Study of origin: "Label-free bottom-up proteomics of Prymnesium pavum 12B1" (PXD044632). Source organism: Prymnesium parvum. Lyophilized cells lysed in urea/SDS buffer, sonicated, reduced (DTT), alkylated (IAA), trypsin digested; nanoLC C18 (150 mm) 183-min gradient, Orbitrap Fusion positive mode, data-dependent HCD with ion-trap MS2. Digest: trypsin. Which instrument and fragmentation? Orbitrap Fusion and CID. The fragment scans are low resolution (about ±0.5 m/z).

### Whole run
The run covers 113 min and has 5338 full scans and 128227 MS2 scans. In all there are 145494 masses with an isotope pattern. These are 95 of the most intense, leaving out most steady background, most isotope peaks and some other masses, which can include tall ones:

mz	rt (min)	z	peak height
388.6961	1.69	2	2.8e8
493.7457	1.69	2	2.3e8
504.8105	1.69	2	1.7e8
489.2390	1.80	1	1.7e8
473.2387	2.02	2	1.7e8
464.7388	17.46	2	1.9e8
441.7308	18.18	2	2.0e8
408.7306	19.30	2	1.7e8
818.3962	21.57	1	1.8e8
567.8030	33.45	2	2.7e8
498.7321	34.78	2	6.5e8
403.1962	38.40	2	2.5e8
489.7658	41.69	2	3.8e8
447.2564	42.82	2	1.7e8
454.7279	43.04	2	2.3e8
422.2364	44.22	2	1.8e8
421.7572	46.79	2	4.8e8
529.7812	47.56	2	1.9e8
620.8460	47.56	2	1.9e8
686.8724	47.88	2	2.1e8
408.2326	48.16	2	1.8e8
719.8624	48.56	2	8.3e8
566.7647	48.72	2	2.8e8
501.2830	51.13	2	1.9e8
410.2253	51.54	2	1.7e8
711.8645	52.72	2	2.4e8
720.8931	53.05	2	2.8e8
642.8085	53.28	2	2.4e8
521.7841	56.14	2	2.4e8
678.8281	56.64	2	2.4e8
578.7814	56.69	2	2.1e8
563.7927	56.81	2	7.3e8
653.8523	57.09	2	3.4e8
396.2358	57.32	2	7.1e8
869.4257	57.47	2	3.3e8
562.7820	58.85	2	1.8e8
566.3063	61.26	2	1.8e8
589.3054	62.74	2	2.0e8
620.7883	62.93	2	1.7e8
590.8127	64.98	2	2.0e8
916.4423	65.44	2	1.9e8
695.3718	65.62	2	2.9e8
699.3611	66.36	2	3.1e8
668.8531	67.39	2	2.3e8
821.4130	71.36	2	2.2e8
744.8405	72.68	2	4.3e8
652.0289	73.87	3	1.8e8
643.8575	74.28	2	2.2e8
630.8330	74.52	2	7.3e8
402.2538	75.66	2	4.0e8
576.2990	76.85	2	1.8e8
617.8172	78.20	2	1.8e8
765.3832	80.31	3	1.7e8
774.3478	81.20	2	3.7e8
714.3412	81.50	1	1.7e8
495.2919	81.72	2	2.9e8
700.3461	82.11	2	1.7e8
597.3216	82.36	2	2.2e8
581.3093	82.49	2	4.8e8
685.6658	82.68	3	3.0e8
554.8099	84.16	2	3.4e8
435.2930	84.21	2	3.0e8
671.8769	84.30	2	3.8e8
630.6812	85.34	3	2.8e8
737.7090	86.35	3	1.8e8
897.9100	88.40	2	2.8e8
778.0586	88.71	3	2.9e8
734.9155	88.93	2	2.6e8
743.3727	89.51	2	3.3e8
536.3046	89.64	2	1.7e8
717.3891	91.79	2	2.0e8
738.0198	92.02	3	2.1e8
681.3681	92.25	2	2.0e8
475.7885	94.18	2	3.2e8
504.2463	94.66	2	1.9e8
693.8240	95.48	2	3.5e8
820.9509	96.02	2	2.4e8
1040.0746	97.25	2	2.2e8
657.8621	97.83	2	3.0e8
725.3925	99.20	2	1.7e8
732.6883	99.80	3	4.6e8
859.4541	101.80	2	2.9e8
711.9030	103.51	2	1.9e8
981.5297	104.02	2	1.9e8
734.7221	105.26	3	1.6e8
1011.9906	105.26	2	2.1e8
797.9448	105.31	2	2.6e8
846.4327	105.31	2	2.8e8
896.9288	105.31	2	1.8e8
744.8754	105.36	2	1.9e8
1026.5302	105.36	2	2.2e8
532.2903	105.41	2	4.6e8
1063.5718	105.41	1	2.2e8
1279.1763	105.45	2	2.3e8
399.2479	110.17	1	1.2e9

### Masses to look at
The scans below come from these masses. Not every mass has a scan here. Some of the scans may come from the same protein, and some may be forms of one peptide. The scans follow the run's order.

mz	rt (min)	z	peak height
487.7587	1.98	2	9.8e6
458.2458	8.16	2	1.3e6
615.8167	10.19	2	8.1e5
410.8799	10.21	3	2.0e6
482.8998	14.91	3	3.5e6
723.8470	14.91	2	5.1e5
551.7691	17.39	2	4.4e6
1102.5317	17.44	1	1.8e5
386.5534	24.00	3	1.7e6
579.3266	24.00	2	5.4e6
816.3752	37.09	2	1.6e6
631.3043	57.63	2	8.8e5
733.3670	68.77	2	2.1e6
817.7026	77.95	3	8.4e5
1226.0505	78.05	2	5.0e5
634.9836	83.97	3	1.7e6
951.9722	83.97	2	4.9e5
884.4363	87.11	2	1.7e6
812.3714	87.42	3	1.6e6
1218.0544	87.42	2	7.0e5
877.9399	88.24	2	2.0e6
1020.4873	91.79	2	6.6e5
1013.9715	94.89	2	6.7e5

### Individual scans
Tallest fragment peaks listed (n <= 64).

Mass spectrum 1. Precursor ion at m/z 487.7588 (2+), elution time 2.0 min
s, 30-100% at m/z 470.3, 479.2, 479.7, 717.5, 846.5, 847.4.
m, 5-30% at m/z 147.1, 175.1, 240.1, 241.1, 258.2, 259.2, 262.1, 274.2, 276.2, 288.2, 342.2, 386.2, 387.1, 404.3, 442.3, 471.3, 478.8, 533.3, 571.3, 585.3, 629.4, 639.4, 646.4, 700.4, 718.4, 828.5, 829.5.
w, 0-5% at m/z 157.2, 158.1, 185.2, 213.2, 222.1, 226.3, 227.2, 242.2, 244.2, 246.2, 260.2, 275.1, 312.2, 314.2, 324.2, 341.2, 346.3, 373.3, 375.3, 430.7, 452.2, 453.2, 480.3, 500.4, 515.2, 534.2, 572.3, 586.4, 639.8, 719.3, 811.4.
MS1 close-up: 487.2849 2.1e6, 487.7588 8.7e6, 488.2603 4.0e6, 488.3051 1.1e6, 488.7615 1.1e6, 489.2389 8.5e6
Ions assigned: 147.1 is y1+; 240.1 is b2-H2O+; 258.2 is b2+; 276.2 is y2+; 312.2 is b3-NH3+; 386.2 is y3-H2O+; 404.3 is y3+; 442.3 is b4+; 479.2 is prec-H2O++; 479.7 is prec-NH3++; 515.2 is y4-H2O+; 533.3 is y4+; 571.3 is b5+; 572.3 is b5+ M+1; 629.4 is y5-NH3+; 646.4 is y5+; 700.4 is y6-NH3+; 717.5 is y6+; 811.4 is b7-NH3+; 828.5 is b7+; 829.5 is b7+ M+1; 846.5 is y7+; 847.4 is y7+ M+1
Top hit: KEALEQEK
How sure: 99%
Protein: Methyl-accepting transducer domain-containing protein (AB1Y20_013149, A0AB34IMR1)

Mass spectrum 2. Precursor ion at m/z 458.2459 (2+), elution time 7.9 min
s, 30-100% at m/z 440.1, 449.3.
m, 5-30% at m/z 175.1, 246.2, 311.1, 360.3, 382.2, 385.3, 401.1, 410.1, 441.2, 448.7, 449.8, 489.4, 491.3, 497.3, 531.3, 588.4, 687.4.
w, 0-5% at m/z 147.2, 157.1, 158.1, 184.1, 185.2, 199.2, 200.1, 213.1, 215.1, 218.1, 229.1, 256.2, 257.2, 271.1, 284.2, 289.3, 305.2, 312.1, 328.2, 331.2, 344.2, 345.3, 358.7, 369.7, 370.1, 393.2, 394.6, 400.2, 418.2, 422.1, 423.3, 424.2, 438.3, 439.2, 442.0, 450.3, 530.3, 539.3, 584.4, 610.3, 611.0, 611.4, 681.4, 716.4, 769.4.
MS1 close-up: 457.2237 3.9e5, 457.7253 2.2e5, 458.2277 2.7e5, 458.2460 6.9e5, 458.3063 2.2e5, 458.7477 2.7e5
Ions assigned: 147.2 is y1+; 289.3 is y3+; 311.1 is b3-NH3+; 328.2 is b3+; 360.3 is y4+; 385.3 is y8-H2O++; 410.1 is b4-NH3+; 449.3 is prec-H2O++; 489.4 is y5+; 539.3 is b5-NH3+; 588.4 is y6+; 610.3 is b6-NH3+; 716.4 is y7+
Top hit: QAQVEAAAK
How sure: 99%
Protein: Methyl-accepting transducer domain-containing protein (AB1Y20_013149, A0AB34IMR1)

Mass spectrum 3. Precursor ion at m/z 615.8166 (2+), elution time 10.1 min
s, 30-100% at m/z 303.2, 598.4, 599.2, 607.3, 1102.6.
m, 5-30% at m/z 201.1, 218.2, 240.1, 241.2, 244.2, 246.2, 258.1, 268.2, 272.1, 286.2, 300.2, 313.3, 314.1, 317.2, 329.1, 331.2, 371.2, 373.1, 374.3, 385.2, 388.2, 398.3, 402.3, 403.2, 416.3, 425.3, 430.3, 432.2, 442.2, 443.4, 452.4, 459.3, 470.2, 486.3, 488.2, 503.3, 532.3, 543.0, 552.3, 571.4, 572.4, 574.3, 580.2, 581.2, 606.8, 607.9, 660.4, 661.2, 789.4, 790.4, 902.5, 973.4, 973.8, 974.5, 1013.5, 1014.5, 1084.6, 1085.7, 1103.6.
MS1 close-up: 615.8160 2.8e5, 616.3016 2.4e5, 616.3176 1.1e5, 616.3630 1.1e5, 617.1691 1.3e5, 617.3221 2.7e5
Ions assigned: 218.2 is y2+; 240.1 is b2-H2O+; 258.1 is b2+; 286.2 is b5++; 385.2 is y4-H2O+; 403.2 is y4+; 425.3 is b4-NH3+; 442.2 is b4+; 532.3 is y5+; 571.4 is b5+; 606.8 is prec-H2O++; 660.4 is y6+; 789.4 is y7+; 790.4 is y7+ M+1; 902.5 is y8+; 1013.5 is b9+; 1014.5 is b9+ M+1; 1084.6 is b10+; 1085.7 is b10+ M+1; 1102.6 is y10+; 1103.6 is y10+ M+1
Top hit: KEALEQENAAK
How sure: 99%
Protein: Methyl-accepting transducer domain-containing protein (AB1Y20_013149, A0AB34IMR1)

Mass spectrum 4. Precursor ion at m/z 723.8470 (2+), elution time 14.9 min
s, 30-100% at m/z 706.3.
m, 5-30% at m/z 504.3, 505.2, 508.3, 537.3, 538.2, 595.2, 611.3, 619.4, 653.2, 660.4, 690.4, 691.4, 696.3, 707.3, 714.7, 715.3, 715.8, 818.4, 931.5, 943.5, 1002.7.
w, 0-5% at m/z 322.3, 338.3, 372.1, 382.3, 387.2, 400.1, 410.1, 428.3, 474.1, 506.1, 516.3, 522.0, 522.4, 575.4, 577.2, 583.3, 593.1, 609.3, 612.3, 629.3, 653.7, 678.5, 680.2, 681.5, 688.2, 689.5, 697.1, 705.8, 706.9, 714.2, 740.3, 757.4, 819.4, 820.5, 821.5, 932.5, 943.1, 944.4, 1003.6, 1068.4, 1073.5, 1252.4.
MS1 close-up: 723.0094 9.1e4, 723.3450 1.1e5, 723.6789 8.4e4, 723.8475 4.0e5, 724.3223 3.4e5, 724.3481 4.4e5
Ions assigned: 428.3 is b5-NH3+; 504.3 is y5+; 505.2 is y5+ M+1; 516.3 is b6+; 537.3 is y11++; 595.2 is y12++; 611.3 is b7-H2O+; 619.4 is y6+; 629.3 is b7+; 690.4 is y7+; 691.4 is y7+ M+1; 740.3 is b8-NH3+; 757.4 is b8+; 818.4 is y8+; 819.4 is y8+ M+1; 931.5 is y9+; 932.5 is y9+ M+1; 943.5 is b10+; 944.4 is b10+ M+1; 1002.7 is y10+; 1003.6 is y10+ M+1; 1073.5 is y11+
Top hit: GSNDAALQADGSGKR
How sure: 99%
Protein: Uncharacterized protein (AB1Y20_011608, A0AB34IHX1)

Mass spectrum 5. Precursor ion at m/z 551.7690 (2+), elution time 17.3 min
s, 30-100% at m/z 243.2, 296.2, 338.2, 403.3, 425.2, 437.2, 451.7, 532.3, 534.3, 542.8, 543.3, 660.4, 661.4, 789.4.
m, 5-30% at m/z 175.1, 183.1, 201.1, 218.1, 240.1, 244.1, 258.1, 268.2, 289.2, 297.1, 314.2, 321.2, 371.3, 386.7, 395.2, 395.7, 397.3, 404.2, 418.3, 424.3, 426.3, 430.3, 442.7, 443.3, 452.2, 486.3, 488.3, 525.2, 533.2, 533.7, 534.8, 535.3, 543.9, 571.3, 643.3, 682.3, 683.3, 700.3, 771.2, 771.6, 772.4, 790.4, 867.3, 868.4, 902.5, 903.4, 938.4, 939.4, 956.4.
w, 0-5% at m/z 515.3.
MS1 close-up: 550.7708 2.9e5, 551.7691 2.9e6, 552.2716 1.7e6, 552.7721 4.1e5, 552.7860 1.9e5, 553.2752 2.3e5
Against scan 3, the neutral mass is about 128.10 Da lighter. The peaks in common include that scan's y2+, y4+, y5+, y6+, y7+ and y8+. Shifted by that mass: scan 3's b4+ to 314.2 (b3+ here), b5+ to 443.3 (b4+ here), b10+ to 956.4 (b9+ here).
Ions assigned: 183.1 is b2-H2O+; 201.1 is b2+; 218.1 is y2+; 289.2 is y3+; 296.2 is b3-H2O+; 314.2 is b3+; 395.2 is y7++; 403.3 is y4+; 404.2 is y4+ M+1; 425.2 is b4-H2O+; 426.3 is b4-H2O+ M+1; 442.7 is y8-H2O++; 443.3 is b4+; 451.7 is y8++; 515.3 is y5-NH3+; 532.3 is y5+; 533.2 is y5+ M+1; 542.8 is prec-H2O++; 571.3 is b5+; 643.3 is y6-NH3+; 660.4 is y6+; 661.4 is y6+ M+1; 682.3 is b6-H2O+; 700.3 is b6+; 771.2 is y7-H2O+; 772.4 is y7-NH3+; 789.4 is y7+; 790.4 is y7+ M+1; 867.3 is b8-H2O+; 902.5 is y8+; 903.4 is y8+ M+1; 938.4 is b9-H2O+; 956.4 is b9+
Top hit: EALEQENAAK
How sure: 99%
Protein: Methyl-accepting transducer domain-containing protein (AB1Y20_013149, A0AB34IMR1)

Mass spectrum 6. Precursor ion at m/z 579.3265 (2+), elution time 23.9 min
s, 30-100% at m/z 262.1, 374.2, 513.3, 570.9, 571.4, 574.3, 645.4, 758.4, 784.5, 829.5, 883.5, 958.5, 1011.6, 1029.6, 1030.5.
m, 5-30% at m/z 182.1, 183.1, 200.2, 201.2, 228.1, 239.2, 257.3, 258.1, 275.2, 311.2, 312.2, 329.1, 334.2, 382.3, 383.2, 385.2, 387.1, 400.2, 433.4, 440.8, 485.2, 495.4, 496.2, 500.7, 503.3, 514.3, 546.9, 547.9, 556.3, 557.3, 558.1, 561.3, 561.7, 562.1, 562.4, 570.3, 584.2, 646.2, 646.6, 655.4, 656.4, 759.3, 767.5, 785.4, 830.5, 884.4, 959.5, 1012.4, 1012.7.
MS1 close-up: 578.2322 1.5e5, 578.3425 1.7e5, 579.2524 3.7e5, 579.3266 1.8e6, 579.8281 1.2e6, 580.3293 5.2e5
Ions assigned: 182.1 is b2-H2O+; 183.1 is b2-NH3+; 200.2 is b2+; 258.1 is y2-NH3+; 275.2 is y2+; 311.2 is b3-H2O+; 329.1 is b3+; 374.2 is y3+; 382.3 is b4-H2O+; 383.2 is b4-NH3+; 400.2 is b4+; 495.4 is b5-H2O+; 496.2 is b5-NH3+; 503.3 is y4+; 513.3 is b5+; 514.3 is b5+ M+1; 557.3 is y5-NH3+; 570.3 is prec-H2O++; 574.3 is y5+; 584.2 is b6+; 645.4 is y6+; 646.2 is y6+ M+1; 655.4 is b7+; 656.4 is b7+ M+1; 758.4 is y7+; 759.3 is y7+ M+1; 767.5 is b8-NH3+; 784.5 is b8+; 785.4 is b8+ M+1; 829.5 is y8+; 830.5 is y8+ M+1; 883.5 is b9+; 884.4 is b9+ M+1; 958.5 is y9+; 959.5 is y9+ M+1; 1011.6 is b10+; 1029.6 is y10+; 1030.5 is y10+ M+1
Top hit: KAEALAAEVQK
How sure: 99%
Protein: Methyl-accepting transducer domain-containing protein (AB1Y20_013149, A0AB34IMR1)

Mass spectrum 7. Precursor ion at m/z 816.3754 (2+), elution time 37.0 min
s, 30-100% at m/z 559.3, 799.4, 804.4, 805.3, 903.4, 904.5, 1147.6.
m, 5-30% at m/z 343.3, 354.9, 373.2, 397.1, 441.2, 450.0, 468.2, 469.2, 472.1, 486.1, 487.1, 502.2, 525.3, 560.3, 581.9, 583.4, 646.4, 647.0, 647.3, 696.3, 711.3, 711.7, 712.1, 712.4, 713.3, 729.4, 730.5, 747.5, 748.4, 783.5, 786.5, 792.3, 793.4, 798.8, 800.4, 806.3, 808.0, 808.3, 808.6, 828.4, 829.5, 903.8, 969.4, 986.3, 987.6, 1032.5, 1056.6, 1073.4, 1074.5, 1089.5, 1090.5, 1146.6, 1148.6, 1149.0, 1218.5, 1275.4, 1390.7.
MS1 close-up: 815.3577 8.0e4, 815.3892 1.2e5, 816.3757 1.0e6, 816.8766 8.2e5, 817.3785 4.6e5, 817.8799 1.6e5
Ions assigned: 468.2 is b5-H2O+; 486.1 is b5+; 502.2 is y5+; 525.3 is b6-H2O+; 559.3 is y6+; 646.4 is y7+; 711.3 is b8-H2O+; 729.4 is b8+; 730.5 is b8+ M+1; 747.5 is y8+; 804.4 is y9+; 828.4 is b9+; 903.4 is y10+; 1032.5 is y11+; 1073.4 is b12+; 1089.5 is y12+; 1146.6 is y13+
Top hit: ELDGAGGEVGTSGPNSGK
How sure: 99%
Protein: Uncharacterized protein (AB1Y20_011608, A0AB34IHX1)

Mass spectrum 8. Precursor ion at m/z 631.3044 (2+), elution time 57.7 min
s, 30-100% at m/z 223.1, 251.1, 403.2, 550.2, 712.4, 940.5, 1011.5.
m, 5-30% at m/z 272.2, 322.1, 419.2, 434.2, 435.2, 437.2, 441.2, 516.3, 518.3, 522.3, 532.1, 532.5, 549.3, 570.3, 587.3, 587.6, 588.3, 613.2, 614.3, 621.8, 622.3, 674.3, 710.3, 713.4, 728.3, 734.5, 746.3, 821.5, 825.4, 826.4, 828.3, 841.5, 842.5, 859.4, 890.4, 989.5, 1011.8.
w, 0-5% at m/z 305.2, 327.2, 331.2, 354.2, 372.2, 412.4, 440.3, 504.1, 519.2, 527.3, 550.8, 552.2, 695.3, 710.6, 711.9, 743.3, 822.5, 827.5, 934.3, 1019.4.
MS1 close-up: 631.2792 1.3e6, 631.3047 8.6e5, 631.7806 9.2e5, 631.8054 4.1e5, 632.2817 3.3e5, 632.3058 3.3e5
Ions assigned: 354.2 is b3-H2O+; 372.2 is b3+; 403.2 is y3+; 441.2 is b4-H2O+; 516.3 is y4+; 587.3 is y5+; 588.3 is b5+; 622.3 is prec-H2O++; 674.3 is y6+; 728.3 is b7-H2O+; 746.3 is b7+; 841.5 is b8-H2O+; 842.5 is b8-H2O+ M+1; 859.4 is b8+; 890.4 is y8+; 1019.4 is y9+
Top hit: EIESESALPMR
How sure: 99%
Protein: Methyl-accepting transducer domain-containing protein (AB1Y20_013149, A0AB34IMR1)

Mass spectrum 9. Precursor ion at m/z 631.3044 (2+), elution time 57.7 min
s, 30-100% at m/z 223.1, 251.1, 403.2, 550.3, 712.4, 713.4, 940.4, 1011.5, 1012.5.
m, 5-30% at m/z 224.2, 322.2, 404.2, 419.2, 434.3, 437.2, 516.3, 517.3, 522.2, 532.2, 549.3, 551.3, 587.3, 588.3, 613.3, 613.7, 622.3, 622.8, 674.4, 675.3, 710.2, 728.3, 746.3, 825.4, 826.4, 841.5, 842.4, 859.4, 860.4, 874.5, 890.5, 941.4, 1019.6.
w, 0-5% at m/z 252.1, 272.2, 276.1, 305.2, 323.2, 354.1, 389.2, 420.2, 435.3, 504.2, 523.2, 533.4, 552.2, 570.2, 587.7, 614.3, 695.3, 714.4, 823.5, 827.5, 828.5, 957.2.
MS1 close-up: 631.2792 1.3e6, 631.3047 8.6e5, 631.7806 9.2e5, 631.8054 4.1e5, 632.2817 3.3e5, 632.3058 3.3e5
The same precursor as scan 8 and at about the same time. The peaks in common include that scan's b7+, b8+, y3+, y4+, y5+, y6+, y8+ and y9+.
Ions assigned: 354.1 is b3-H2O+; 403.2 is y3+; 404.2 is y3+ M+1; 516.3 is y4+; 517.3 is y4+ M+1; 587.3 is y5+; 588.3 is b5+; 622.3 is prec-H2O++; 674.4 is y6+; 675.3 is b6+; 728.3 is b7-H2O+; 746.3 is b7+; 841.5 is b8-H2O+; 842.4 is b8-H2O+ M+1; 859.4 is b8+; 860.4 is b8+ M+1; 890.5 is y8+; 1019.6 is y9+
Top hit: EIESESALPMR
How sure: 99%
Protein: Methyl-accepting transducer domain-containing protein (AB1Y20_013149, A0AB34IMR1)

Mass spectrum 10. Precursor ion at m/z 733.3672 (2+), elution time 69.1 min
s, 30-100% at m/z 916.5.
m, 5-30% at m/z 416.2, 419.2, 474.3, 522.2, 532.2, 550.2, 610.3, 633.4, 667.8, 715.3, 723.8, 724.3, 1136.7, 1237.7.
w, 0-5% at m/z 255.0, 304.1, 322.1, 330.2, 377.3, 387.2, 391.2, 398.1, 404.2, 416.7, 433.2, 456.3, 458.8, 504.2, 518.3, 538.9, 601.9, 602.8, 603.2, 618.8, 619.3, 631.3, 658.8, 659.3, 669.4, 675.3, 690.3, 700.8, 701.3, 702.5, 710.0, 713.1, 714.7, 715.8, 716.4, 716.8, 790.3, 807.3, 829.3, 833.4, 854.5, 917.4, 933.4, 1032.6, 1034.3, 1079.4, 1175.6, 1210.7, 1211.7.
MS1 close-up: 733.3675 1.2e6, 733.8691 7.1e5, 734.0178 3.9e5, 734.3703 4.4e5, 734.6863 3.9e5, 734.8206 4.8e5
Ions assigned: 387.2 is b4+; 419.2 is y4+; 458.8 is y9++; 522.2 is a5+; 532.2 is b5-H2O+ or y5+; 550.2 is b5+; 619.3 is a6+; 633.4 is y6+; 667.8 is y13++; 724.3 is prec-H2O++; 833.4 is b8+; 916.5 is y9+; 917.4 is y9+ M+1; 1136.7 is y11+; 1175.6 is b11+; 1237.7 is y12+
Top hit: MPTGYPSVTLQGSK
How sure: 99%
Protein: Uncharacterized protein (AB1Y20_011608, A0AB34IHX1)

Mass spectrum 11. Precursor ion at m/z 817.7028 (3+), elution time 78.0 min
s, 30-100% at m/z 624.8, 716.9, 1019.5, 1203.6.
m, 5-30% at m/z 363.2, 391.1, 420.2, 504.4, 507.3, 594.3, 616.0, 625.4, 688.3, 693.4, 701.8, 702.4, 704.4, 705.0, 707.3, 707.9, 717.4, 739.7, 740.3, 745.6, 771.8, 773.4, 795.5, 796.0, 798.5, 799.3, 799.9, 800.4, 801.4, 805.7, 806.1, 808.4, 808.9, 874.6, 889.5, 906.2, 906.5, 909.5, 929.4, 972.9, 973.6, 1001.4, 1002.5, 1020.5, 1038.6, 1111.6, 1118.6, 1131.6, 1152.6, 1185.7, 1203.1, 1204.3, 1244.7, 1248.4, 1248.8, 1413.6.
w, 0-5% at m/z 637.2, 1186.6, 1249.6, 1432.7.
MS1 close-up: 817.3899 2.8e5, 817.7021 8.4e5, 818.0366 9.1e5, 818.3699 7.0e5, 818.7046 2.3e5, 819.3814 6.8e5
Ions assigned: 420.2 is y4+; 507.3 is y5+; 594.3 is y6+; 616.0 is y12-H2O++; 624.8 is y12++; 693.4 is y7+; 704.4 is b6+; 716.9 is y14++; 771.8 is b14++; 773.4 is y15++ or b7-H2O+; 808.4 is y8+; 874.6 is y17++; 889.5 is b8-NH3+; 906.5 is b8+; 909.5 is y9+; 929.4 is b17++; 1001.4 is b9-H2O+; 1002.5 is b9-H2O+ M+1; 1019.5 is b9+; 1038.6 is y10+; 1203.6 is b11+; 1248.8 is y12+; 1249.6 is y12+ M+1; 1413.6 is b13+; 1432.7 is y14+
Top hit: VVQDDM[+15.9949]SDLPSPIETDVSSDASK
How sure: 99%
Protein: Methyl-accepting transducer domain-containing protein (AB1Y20_013149, A0AB34IMR1)

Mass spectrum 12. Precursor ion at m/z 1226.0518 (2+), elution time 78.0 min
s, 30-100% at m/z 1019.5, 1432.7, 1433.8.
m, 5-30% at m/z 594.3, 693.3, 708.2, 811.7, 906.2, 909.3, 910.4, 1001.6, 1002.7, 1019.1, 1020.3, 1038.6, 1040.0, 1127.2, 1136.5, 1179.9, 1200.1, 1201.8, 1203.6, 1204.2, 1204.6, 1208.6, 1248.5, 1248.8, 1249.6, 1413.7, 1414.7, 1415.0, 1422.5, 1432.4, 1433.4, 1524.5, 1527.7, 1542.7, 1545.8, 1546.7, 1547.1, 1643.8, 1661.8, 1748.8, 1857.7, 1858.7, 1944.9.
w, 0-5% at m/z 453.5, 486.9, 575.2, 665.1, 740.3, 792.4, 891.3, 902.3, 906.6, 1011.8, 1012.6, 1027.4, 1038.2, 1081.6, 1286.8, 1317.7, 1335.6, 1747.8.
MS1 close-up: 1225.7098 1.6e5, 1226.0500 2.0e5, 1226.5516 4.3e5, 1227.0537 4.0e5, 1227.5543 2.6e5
Same neutral mass as scan 11, in a different charge state and at about the same time. Recurring here: that scan's b11+, b13+, y6+, y7+, y9+, y10+, y12+ and y14+.
Ions assigned: 594.3 is y6+; 693.3 is y7+; 909.3 is y9+; 910.4 is y9+ M+1; 1001.6 is b9-H2O+; 1002.7 is b9-H2O+ M+1; 1019.5 is b9+; 1020.3 is b9+ M+1; 1038.6 is y10+; 1127.2 is y21++; 1203.6 is b11+; 1248.8 is y12+; 1317.7 is y13-H2O+; 1335.6 is y13+; 1413.7 is b13+; 1414.7 is y14-H2O+; 1432.7 is y14+; 1542.7 is b14+; 1545.8 is y15+; 1546.7 is y15+ M+1; 1643.8 is b15+; 1747.8 is y17+; 1857.7 is b17+; 1858.7 is b17+ M+1; 1944.9 is b18+
Top hit: VVQDDM[+15.9949]SDLPSPIETDVSSDASK
How sure: 99%
Protein: Methyl-accepting transducer domain-containing protein (AB1Y20_013149, A0AB34IMR1)

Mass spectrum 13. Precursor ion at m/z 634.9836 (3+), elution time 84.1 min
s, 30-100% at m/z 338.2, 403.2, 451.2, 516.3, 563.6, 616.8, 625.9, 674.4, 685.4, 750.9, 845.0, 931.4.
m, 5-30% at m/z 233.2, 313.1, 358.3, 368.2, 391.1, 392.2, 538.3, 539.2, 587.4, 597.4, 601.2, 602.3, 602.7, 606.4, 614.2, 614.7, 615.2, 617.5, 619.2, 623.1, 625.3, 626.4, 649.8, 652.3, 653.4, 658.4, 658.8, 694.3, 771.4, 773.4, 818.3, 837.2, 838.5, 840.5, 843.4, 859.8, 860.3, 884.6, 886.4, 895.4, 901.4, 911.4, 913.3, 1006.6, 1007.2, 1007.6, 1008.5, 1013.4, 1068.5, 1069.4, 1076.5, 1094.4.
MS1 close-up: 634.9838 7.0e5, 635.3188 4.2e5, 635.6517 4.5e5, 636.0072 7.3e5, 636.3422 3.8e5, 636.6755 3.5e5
Against scan 8, the neutral mass is about 641.33 Da heavier. Shared peaks include that scan's y3+, y4+, y5+ and y6+. Shifted by that mass: that scan's b3+ to 1013.4 (b9+ here).
Ions assigned: 403.2 is y3+; 516.3 is y4+; 587.4 is y5+; 625.3 is b6-NH3+; 658.8 is b12++; 674.4 is y6+; 685.4 is b13-H2O++; 694.3 is b13++; 750.9 is b14++; 771.4 is b7+; 884.6 is b8+; 1013.4 is b9+
Top hit: AAELEKEIESESALPMR
How sure: 90%
Protein: Methyl-accepting transducer domain-containing protein (AB1Y20_013149, A0AB34IMR1)

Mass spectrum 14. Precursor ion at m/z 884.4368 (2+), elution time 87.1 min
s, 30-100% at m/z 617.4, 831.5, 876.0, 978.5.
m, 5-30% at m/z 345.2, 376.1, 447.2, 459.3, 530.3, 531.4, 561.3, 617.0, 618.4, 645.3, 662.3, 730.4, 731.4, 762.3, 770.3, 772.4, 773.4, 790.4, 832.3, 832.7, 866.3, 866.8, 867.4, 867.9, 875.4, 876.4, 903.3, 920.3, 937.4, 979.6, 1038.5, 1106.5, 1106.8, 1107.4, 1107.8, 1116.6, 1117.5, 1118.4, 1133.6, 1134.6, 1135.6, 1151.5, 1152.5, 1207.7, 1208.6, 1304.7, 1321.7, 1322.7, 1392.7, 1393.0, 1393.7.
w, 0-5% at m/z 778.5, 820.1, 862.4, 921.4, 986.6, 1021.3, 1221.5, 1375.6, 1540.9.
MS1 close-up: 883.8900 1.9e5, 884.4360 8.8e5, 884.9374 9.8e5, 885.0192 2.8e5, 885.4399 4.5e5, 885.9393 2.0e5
Ions assigned: 345.2 is y3+; 376.1 is b3+; 447.2 is b4+; 459.3 is y4+; 530.3 is y5+; 531.4 is y5+ M+1; 561.3 is b5+; 617.4 is y6+; 618.4 is y6+ M+1; 645.3 is b6-NH3+; 662.3 is b6+; 730.4 is y7+; 731.4 is y7+ M+1; 762.3 is a7+; 772.4 is b7-H2O+; 773.4 is b7-NH3+; 790.4 is b7+; 831.5 is y8+; 875.4 is prec-H2O++; 920.3 is b8-NH3+; 921.4 is b8-NH3+ M+1; 937.4 is b8+; 978.5 is y9+; 979.6 is y9+ M+1; 1021.3 is b9-NH3+; 1038.5 is b9+; 1106.8 is y10+; 1134.6 is b10-NH3+; 1135.6 is b10-NH3+ M+1; 1151.5 is b10+; 1152.5 is b10+ M+1; 1207.7 is y11+; 1208.6 is y11+ M+1; 1221.5 is b11-NH3+; 1304.7 is y12-NH3+; 1321.7 is y12+; 1322.7 is y12+ M+1; 1375.6 is y13-NH3+; 1392.7 is y13+
Top hit: NNFANTQFTISANGLR
How sure: 99%
Protein: Uncharacterized protein (AB1Y20_011608, A0AB34IHX1)

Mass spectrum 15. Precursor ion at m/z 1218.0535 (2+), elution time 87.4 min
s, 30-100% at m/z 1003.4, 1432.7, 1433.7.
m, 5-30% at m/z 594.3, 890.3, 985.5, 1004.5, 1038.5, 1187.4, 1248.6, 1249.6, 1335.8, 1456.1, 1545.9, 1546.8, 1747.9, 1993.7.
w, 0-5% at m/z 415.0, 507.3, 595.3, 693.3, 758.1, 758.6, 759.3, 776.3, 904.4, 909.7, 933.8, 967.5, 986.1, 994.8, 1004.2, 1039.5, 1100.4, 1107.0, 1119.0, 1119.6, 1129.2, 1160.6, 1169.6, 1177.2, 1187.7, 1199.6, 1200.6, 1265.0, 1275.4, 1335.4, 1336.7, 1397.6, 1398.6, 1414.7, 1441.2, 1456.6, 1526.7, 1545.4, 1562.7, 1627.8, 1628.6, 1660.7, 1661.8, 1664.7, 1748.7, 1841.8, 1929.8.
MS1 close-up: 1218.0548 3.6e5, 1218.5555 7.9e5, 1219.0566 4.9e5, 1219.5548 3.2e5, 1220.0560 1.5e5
Against scan 11, this peptide measures about 15.99 Da lighter. The peaks in common include scan 11's y5+, y6+, y7+, y10+, y12+ and y14+. Shifted by that mass: that scan's b8+ to 890.3, b9+ to 1003.4, b11+ to 1187.4, b13+ to 1397.6.
Ions assigned: 507.3 is y5+; 594.3 is y6+; 595.3 is y6+ M+1; 693.3 is y7+; 890.3 is b8+; 985.5 is b9-H2O+; 1003.4 is b9+; 1038.5 is y10+; 1039.5 is y10+ M+1; 1100.4 is b10+; 1119.0 is y21++; 1169.6 is b11-H2O+; 1187.4 is b11+; 1248.6 is y12+; 1249.6 is y12+ M+1; 1335.8 is y13+; 1336.7 is y13+ M+1; 1397.6 is b13+; 1398.6 is b13+ M+1; 1414.7 is y14-H2O+; 1432.7 is y14+; 1433.7 is y14+ M+1; 1526.7 is b14+; 1545.9 is y15+; 1546.8 is y15+ M+1; 1627.8 is b15+; 1660.7 is y16+; 1747.9 is y17+; 1748.7 is y17+ M+1; 1841.8 is b17+; 1993.7 is y19+
Top hit: VVQDDMSDLPSPIETDVSSDASK
How sure: 99%
Protein: Methyl-accepting transducer domain-containing protein (AB1Y20_013149, A0AB34IMR1)

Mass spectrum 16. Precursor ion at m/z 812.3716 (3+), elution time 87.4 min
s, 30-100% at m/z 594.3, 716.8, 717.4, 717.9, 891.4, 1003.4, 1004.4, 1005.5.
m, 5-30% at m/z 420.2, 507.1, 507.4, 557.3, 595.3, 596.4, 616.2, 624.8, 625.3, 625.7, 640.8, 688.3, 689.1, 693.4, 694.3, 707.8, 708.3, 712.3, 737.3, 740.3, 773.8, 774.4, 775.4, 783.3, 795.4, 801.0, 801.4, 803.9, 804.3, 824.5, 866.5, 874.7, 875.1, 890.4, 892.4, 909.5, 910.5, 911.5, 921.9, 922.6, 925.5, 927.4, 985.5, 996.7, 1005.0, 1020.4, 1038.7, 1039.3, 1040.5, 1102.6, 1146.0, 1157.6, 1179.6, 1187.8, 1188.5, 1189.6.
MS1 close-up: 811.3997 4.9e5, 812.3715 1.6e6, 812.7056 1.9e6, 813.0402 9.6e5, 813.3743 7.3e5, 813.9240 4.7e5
Same neutral mass as scan 15, at another charge and at about the same time. Shared peaks include scan 15's b8+, b9+, y6+ and y7+.
Ions assigned: 420.2 is y4+; 557.3 is b5+; 594.3 is y6+; 595.3 is y6+ M+1; 624.8 is y12++; 688.3 is b6+; 689.1 is b6+ M+1; 693.4 is y7+; 716.8 is y14++; 874.7 is y17++; 890.4 is b8+; 909.5 is y9+; 910.5 is y9+ M+1; 985.5 is b9-H2O+; 1003.4 is b9+
Top hit: VVQDDMSDLPSPIETDVSSDASK
How sure: 99%
Protein: Methyl-accepting transducer domain-containing protein (AB1Y20_013149, A0AB34IMR1)

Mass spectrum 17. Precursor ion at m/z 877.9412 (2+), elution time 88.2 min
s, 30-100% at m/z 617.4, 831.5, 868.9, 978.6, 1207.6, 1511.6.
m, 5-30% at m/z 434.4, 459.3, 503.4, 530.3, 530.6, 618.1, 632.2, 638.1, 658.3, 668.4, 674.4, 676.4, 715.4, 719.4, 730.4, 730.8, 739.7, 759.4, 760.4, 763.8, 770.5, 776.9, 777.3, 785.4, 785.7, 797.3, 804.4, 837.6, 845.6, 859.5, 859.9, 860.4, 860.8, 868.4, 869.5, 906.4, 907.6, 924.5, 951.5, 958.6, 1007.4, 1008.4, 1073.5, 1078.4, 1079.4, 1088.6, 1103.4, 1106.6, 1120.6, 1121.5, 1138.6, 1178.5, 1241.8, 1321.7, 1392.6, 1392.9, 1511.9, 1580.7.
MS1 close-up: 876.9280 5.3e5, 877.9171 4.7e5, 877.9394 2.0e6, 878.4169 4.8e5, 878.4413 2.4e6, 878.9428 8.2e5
Ions assigned: 434.4 is b4+; 459.3 is y4+; 530.3 is b5-H2O+ or y5+; 617.4 is y6+; 632.2 is b6-NH3+; 730.4 is y7+; 759.4 is b7-H2O+; 760.4 is b7-NH3+; 770.5 is y14++; 777.3 is b7+; 831.5 is y8+; 868.9 is prec-H2O++; 906.4 is b8-H2O+; 907.6 is b8-H2O+ M+1; 924.5 is b8+; 978.6 is y9+; 1088.6 is y10-H2O+; 1106.6 is y10+; 1120.6 is b10-H2O+; 1138.6 is b10+; 1207.6 is y11+; 1321.7 is y12+; 1392.9 is y13+; 1580.7 is b15+
Top hit: NTFANTQFTISANGLR
How sure: 99%
Protein: Uncharacterized protein (AB1Y20_011608, A0AB34IHX1)

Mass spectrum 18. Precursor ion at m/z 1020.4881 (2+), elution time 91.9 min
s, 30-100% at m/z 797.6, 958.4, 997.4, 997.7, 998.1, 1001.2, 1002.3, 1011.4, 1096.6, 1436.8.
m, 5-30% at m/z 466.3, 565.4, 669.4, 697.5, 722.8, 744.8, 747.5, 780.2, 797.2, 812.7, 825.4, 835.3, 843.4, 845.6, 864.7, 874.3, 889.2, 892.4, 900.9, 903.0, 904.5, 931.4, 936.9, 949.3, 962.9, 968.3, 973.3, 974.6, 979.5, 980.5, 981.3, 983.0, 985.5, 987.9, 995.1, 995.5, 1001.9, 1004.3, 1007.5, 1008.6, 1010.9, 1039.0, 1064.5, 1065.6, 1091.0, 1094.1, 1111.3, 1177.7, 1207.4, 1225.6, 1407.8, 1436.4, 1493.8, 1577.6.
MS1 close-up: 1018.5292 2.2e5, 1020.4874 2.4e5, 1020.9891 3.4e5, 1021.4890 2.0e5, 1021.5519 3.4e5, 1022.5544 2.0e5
Ions assigned: 669.4 is y5+; 747.5 is y13++; 797.6 is y6+; 904.5 is y16++; 979.5 is y8-H2O+; 980.5 is y8-H2O+ M+1; 997.4 is y8+; 1011.4 is prec-H2O++; 1096.6 is y9+; 1225.6 is y10+ or b12-H2O+; 1436.8 is y12+; 1493.8 is y13+
Top hit: MTLSNGPNEVTVQMDYIK
How sure: 90%
Protein: Uncharacterized protein (AB1Y20_011608, A0AB34IHX1)

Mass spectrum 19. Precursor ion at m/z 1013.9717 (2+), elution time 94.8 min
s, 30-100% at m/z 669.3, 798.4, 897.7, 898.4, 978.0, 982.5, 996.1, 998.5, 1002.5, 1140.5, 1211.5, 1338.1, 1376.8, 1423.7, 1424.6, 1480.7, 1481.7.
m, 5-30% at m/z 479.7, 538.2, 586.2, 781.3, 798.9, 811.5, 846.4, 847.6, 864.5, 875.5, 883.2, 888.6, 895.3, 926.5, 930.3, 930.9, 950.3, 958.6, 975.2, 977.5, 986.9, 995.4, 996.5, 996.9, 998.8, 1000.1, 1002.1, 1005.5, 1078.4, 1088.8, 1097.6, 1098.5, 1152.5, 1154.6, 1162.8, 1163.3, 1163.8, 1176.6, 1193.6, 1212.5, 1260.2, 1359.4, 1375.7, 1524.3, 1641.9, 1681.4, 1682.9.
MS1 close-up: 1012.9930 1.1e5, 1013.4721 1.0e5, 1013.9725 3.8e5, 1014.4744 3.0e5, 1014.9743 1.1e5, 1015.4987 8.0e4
Ions assigned: 538.2 is y4+; 586.2 is b6-H2O+; 669.3 is y5+; 781.3 is y6-NH3+; 798.4 is y6+; 930.3 is b9+; 998.5 is y8+; 1097.6 is y9+; 1211.5 is b12-H2O+; 1423.7 is y12+; 1424.6 is y12+ M+1; 1480.7 is y13+; 1481.7 is y13+ M+1
Top hit: MTLSNGPNDVTVEMDYIK
How sure: 99%
Protein: Uncharacterized protein (AB1Y20_011608, A0AB34IHX1)

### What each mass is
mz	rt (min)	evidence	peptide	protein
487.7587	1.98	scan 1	KEALEQEK	Methyl-accepting transducer domain-containing protein (A0AB34IMR1)
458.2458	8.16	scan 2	QAQVEAAAK	Methyl-accepting transducer domain-containing protein (A0AB34IMR1)
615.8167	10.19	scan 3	KEALEQENAAK	Methyl-accepting transducer domain-containing protein (A0AB34IMR1)
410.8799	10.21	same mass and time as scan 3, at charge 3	KEALEQENAAK	Methyl-accepting transducer domain-containing protein (A0AB34IMR1)
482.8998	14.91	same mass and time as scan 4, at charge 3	GSNDAALQADGSGKR	Uncharacterized protein (A0AB34IHX1)
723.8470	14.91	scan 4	GSNDAALQADGSGKR	Uncharacterized protein (A0AB34IHX1)
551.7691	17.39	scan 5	EALEQENAAK	Methyl-accepting transducer domain-containing protein (A0AB34IMR1)
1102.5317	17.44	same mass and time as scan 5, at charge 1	EALEQENAAK	Methyl-accepting transducer domain-containing protein (A0AB34IMR1)
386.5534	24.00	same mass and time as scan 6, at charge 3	KAEALAAEVQK	Methyl-accepting transducer domain-containing protein (A0AB34IMR1)
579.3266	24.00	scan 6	KAEALAAEVQK	Methyl-accepting transducer domain-containing protein (A0AB34IMR1)
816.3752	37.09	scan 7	ELDGAGGEVGTSGPNSGK	Uncharacterized protein (A0AB34IHX1)
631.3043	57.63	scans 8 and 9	EIESESALPMR	Methyl-accepting transducer domain-containing protein (A0AB34IMR1)
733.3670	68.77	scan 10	MPTGYPSVTLQGSK	Uncharacterized protein (A0AB34IHX1)
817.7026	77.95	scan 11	VVQDDM[+15.9949]SDLPSPIETDVSSDASK	Methyl-accepting transducer domain-containing protein (A0AB34IMR1)
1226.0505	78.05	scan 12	VVQDDM[+15.9949]SDLPSPIETDVSSDASK	Methyl-accepting transducer domain-containing protein (A0AB34IMR1)
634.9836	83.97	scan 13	AAELEKEIESESALPMR	Methyl-accepting transducer domain-containing protein (A0AB34IMR1)
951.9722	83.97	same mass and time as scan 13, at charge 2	AAELEKEIESESALPMR	Methyl-accepting transducer domain-containing protein (A0AB34IMR1)
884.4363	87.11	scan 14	NNFANTQFTISANGLR	Uncharacterized protein (A0AB34IHX1)
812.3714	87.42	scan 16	VVQDDMSDLPSPIETDVSSDASK	Methyl-accepting transducer domain-containing protein (A0AB34IMR1)
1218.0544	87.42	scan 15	VVQDDMSDLPSPIETDVSSDASK	Methyl-accepting transducer domain-containing protein (A0AB34IMR1)
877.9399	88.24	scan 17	NTFANTQFTISANGLR	Uncharacterized protein (A0AB34IHX1)
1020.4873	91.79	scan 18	MTLSNGPNEVTVQMDYIK	Uncharacterized protein (A0AB34IHX1)
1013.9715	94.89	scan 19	MTLSNGPNDVTVEMDYIK	Uncharacterized protein (A0AB34IHX1)

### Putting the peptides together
- Scans 1, 2, 3, 5, 6, 8, 9, 11, 12, 13, 15 and 16: 8 peptides of Methyl-accepting transducer domain-containing protein (AB1Y20_013149, A0AB34IMR1). These scans cover residues 93-109, 399-406, 937-947, 1449-1459, 1681-1689 and 1732-1754 of its 2520 residues.
- Scans 4, 7, 10, 14, 17, 18 and 19: 7 peptides of Uncharacterized protein (AB1Y20_011608, A0AB34IHX1). These scans cover residues 1-36, 40-55, 187-200, 275-290, 378-392 and 531-548 of its 813 residues.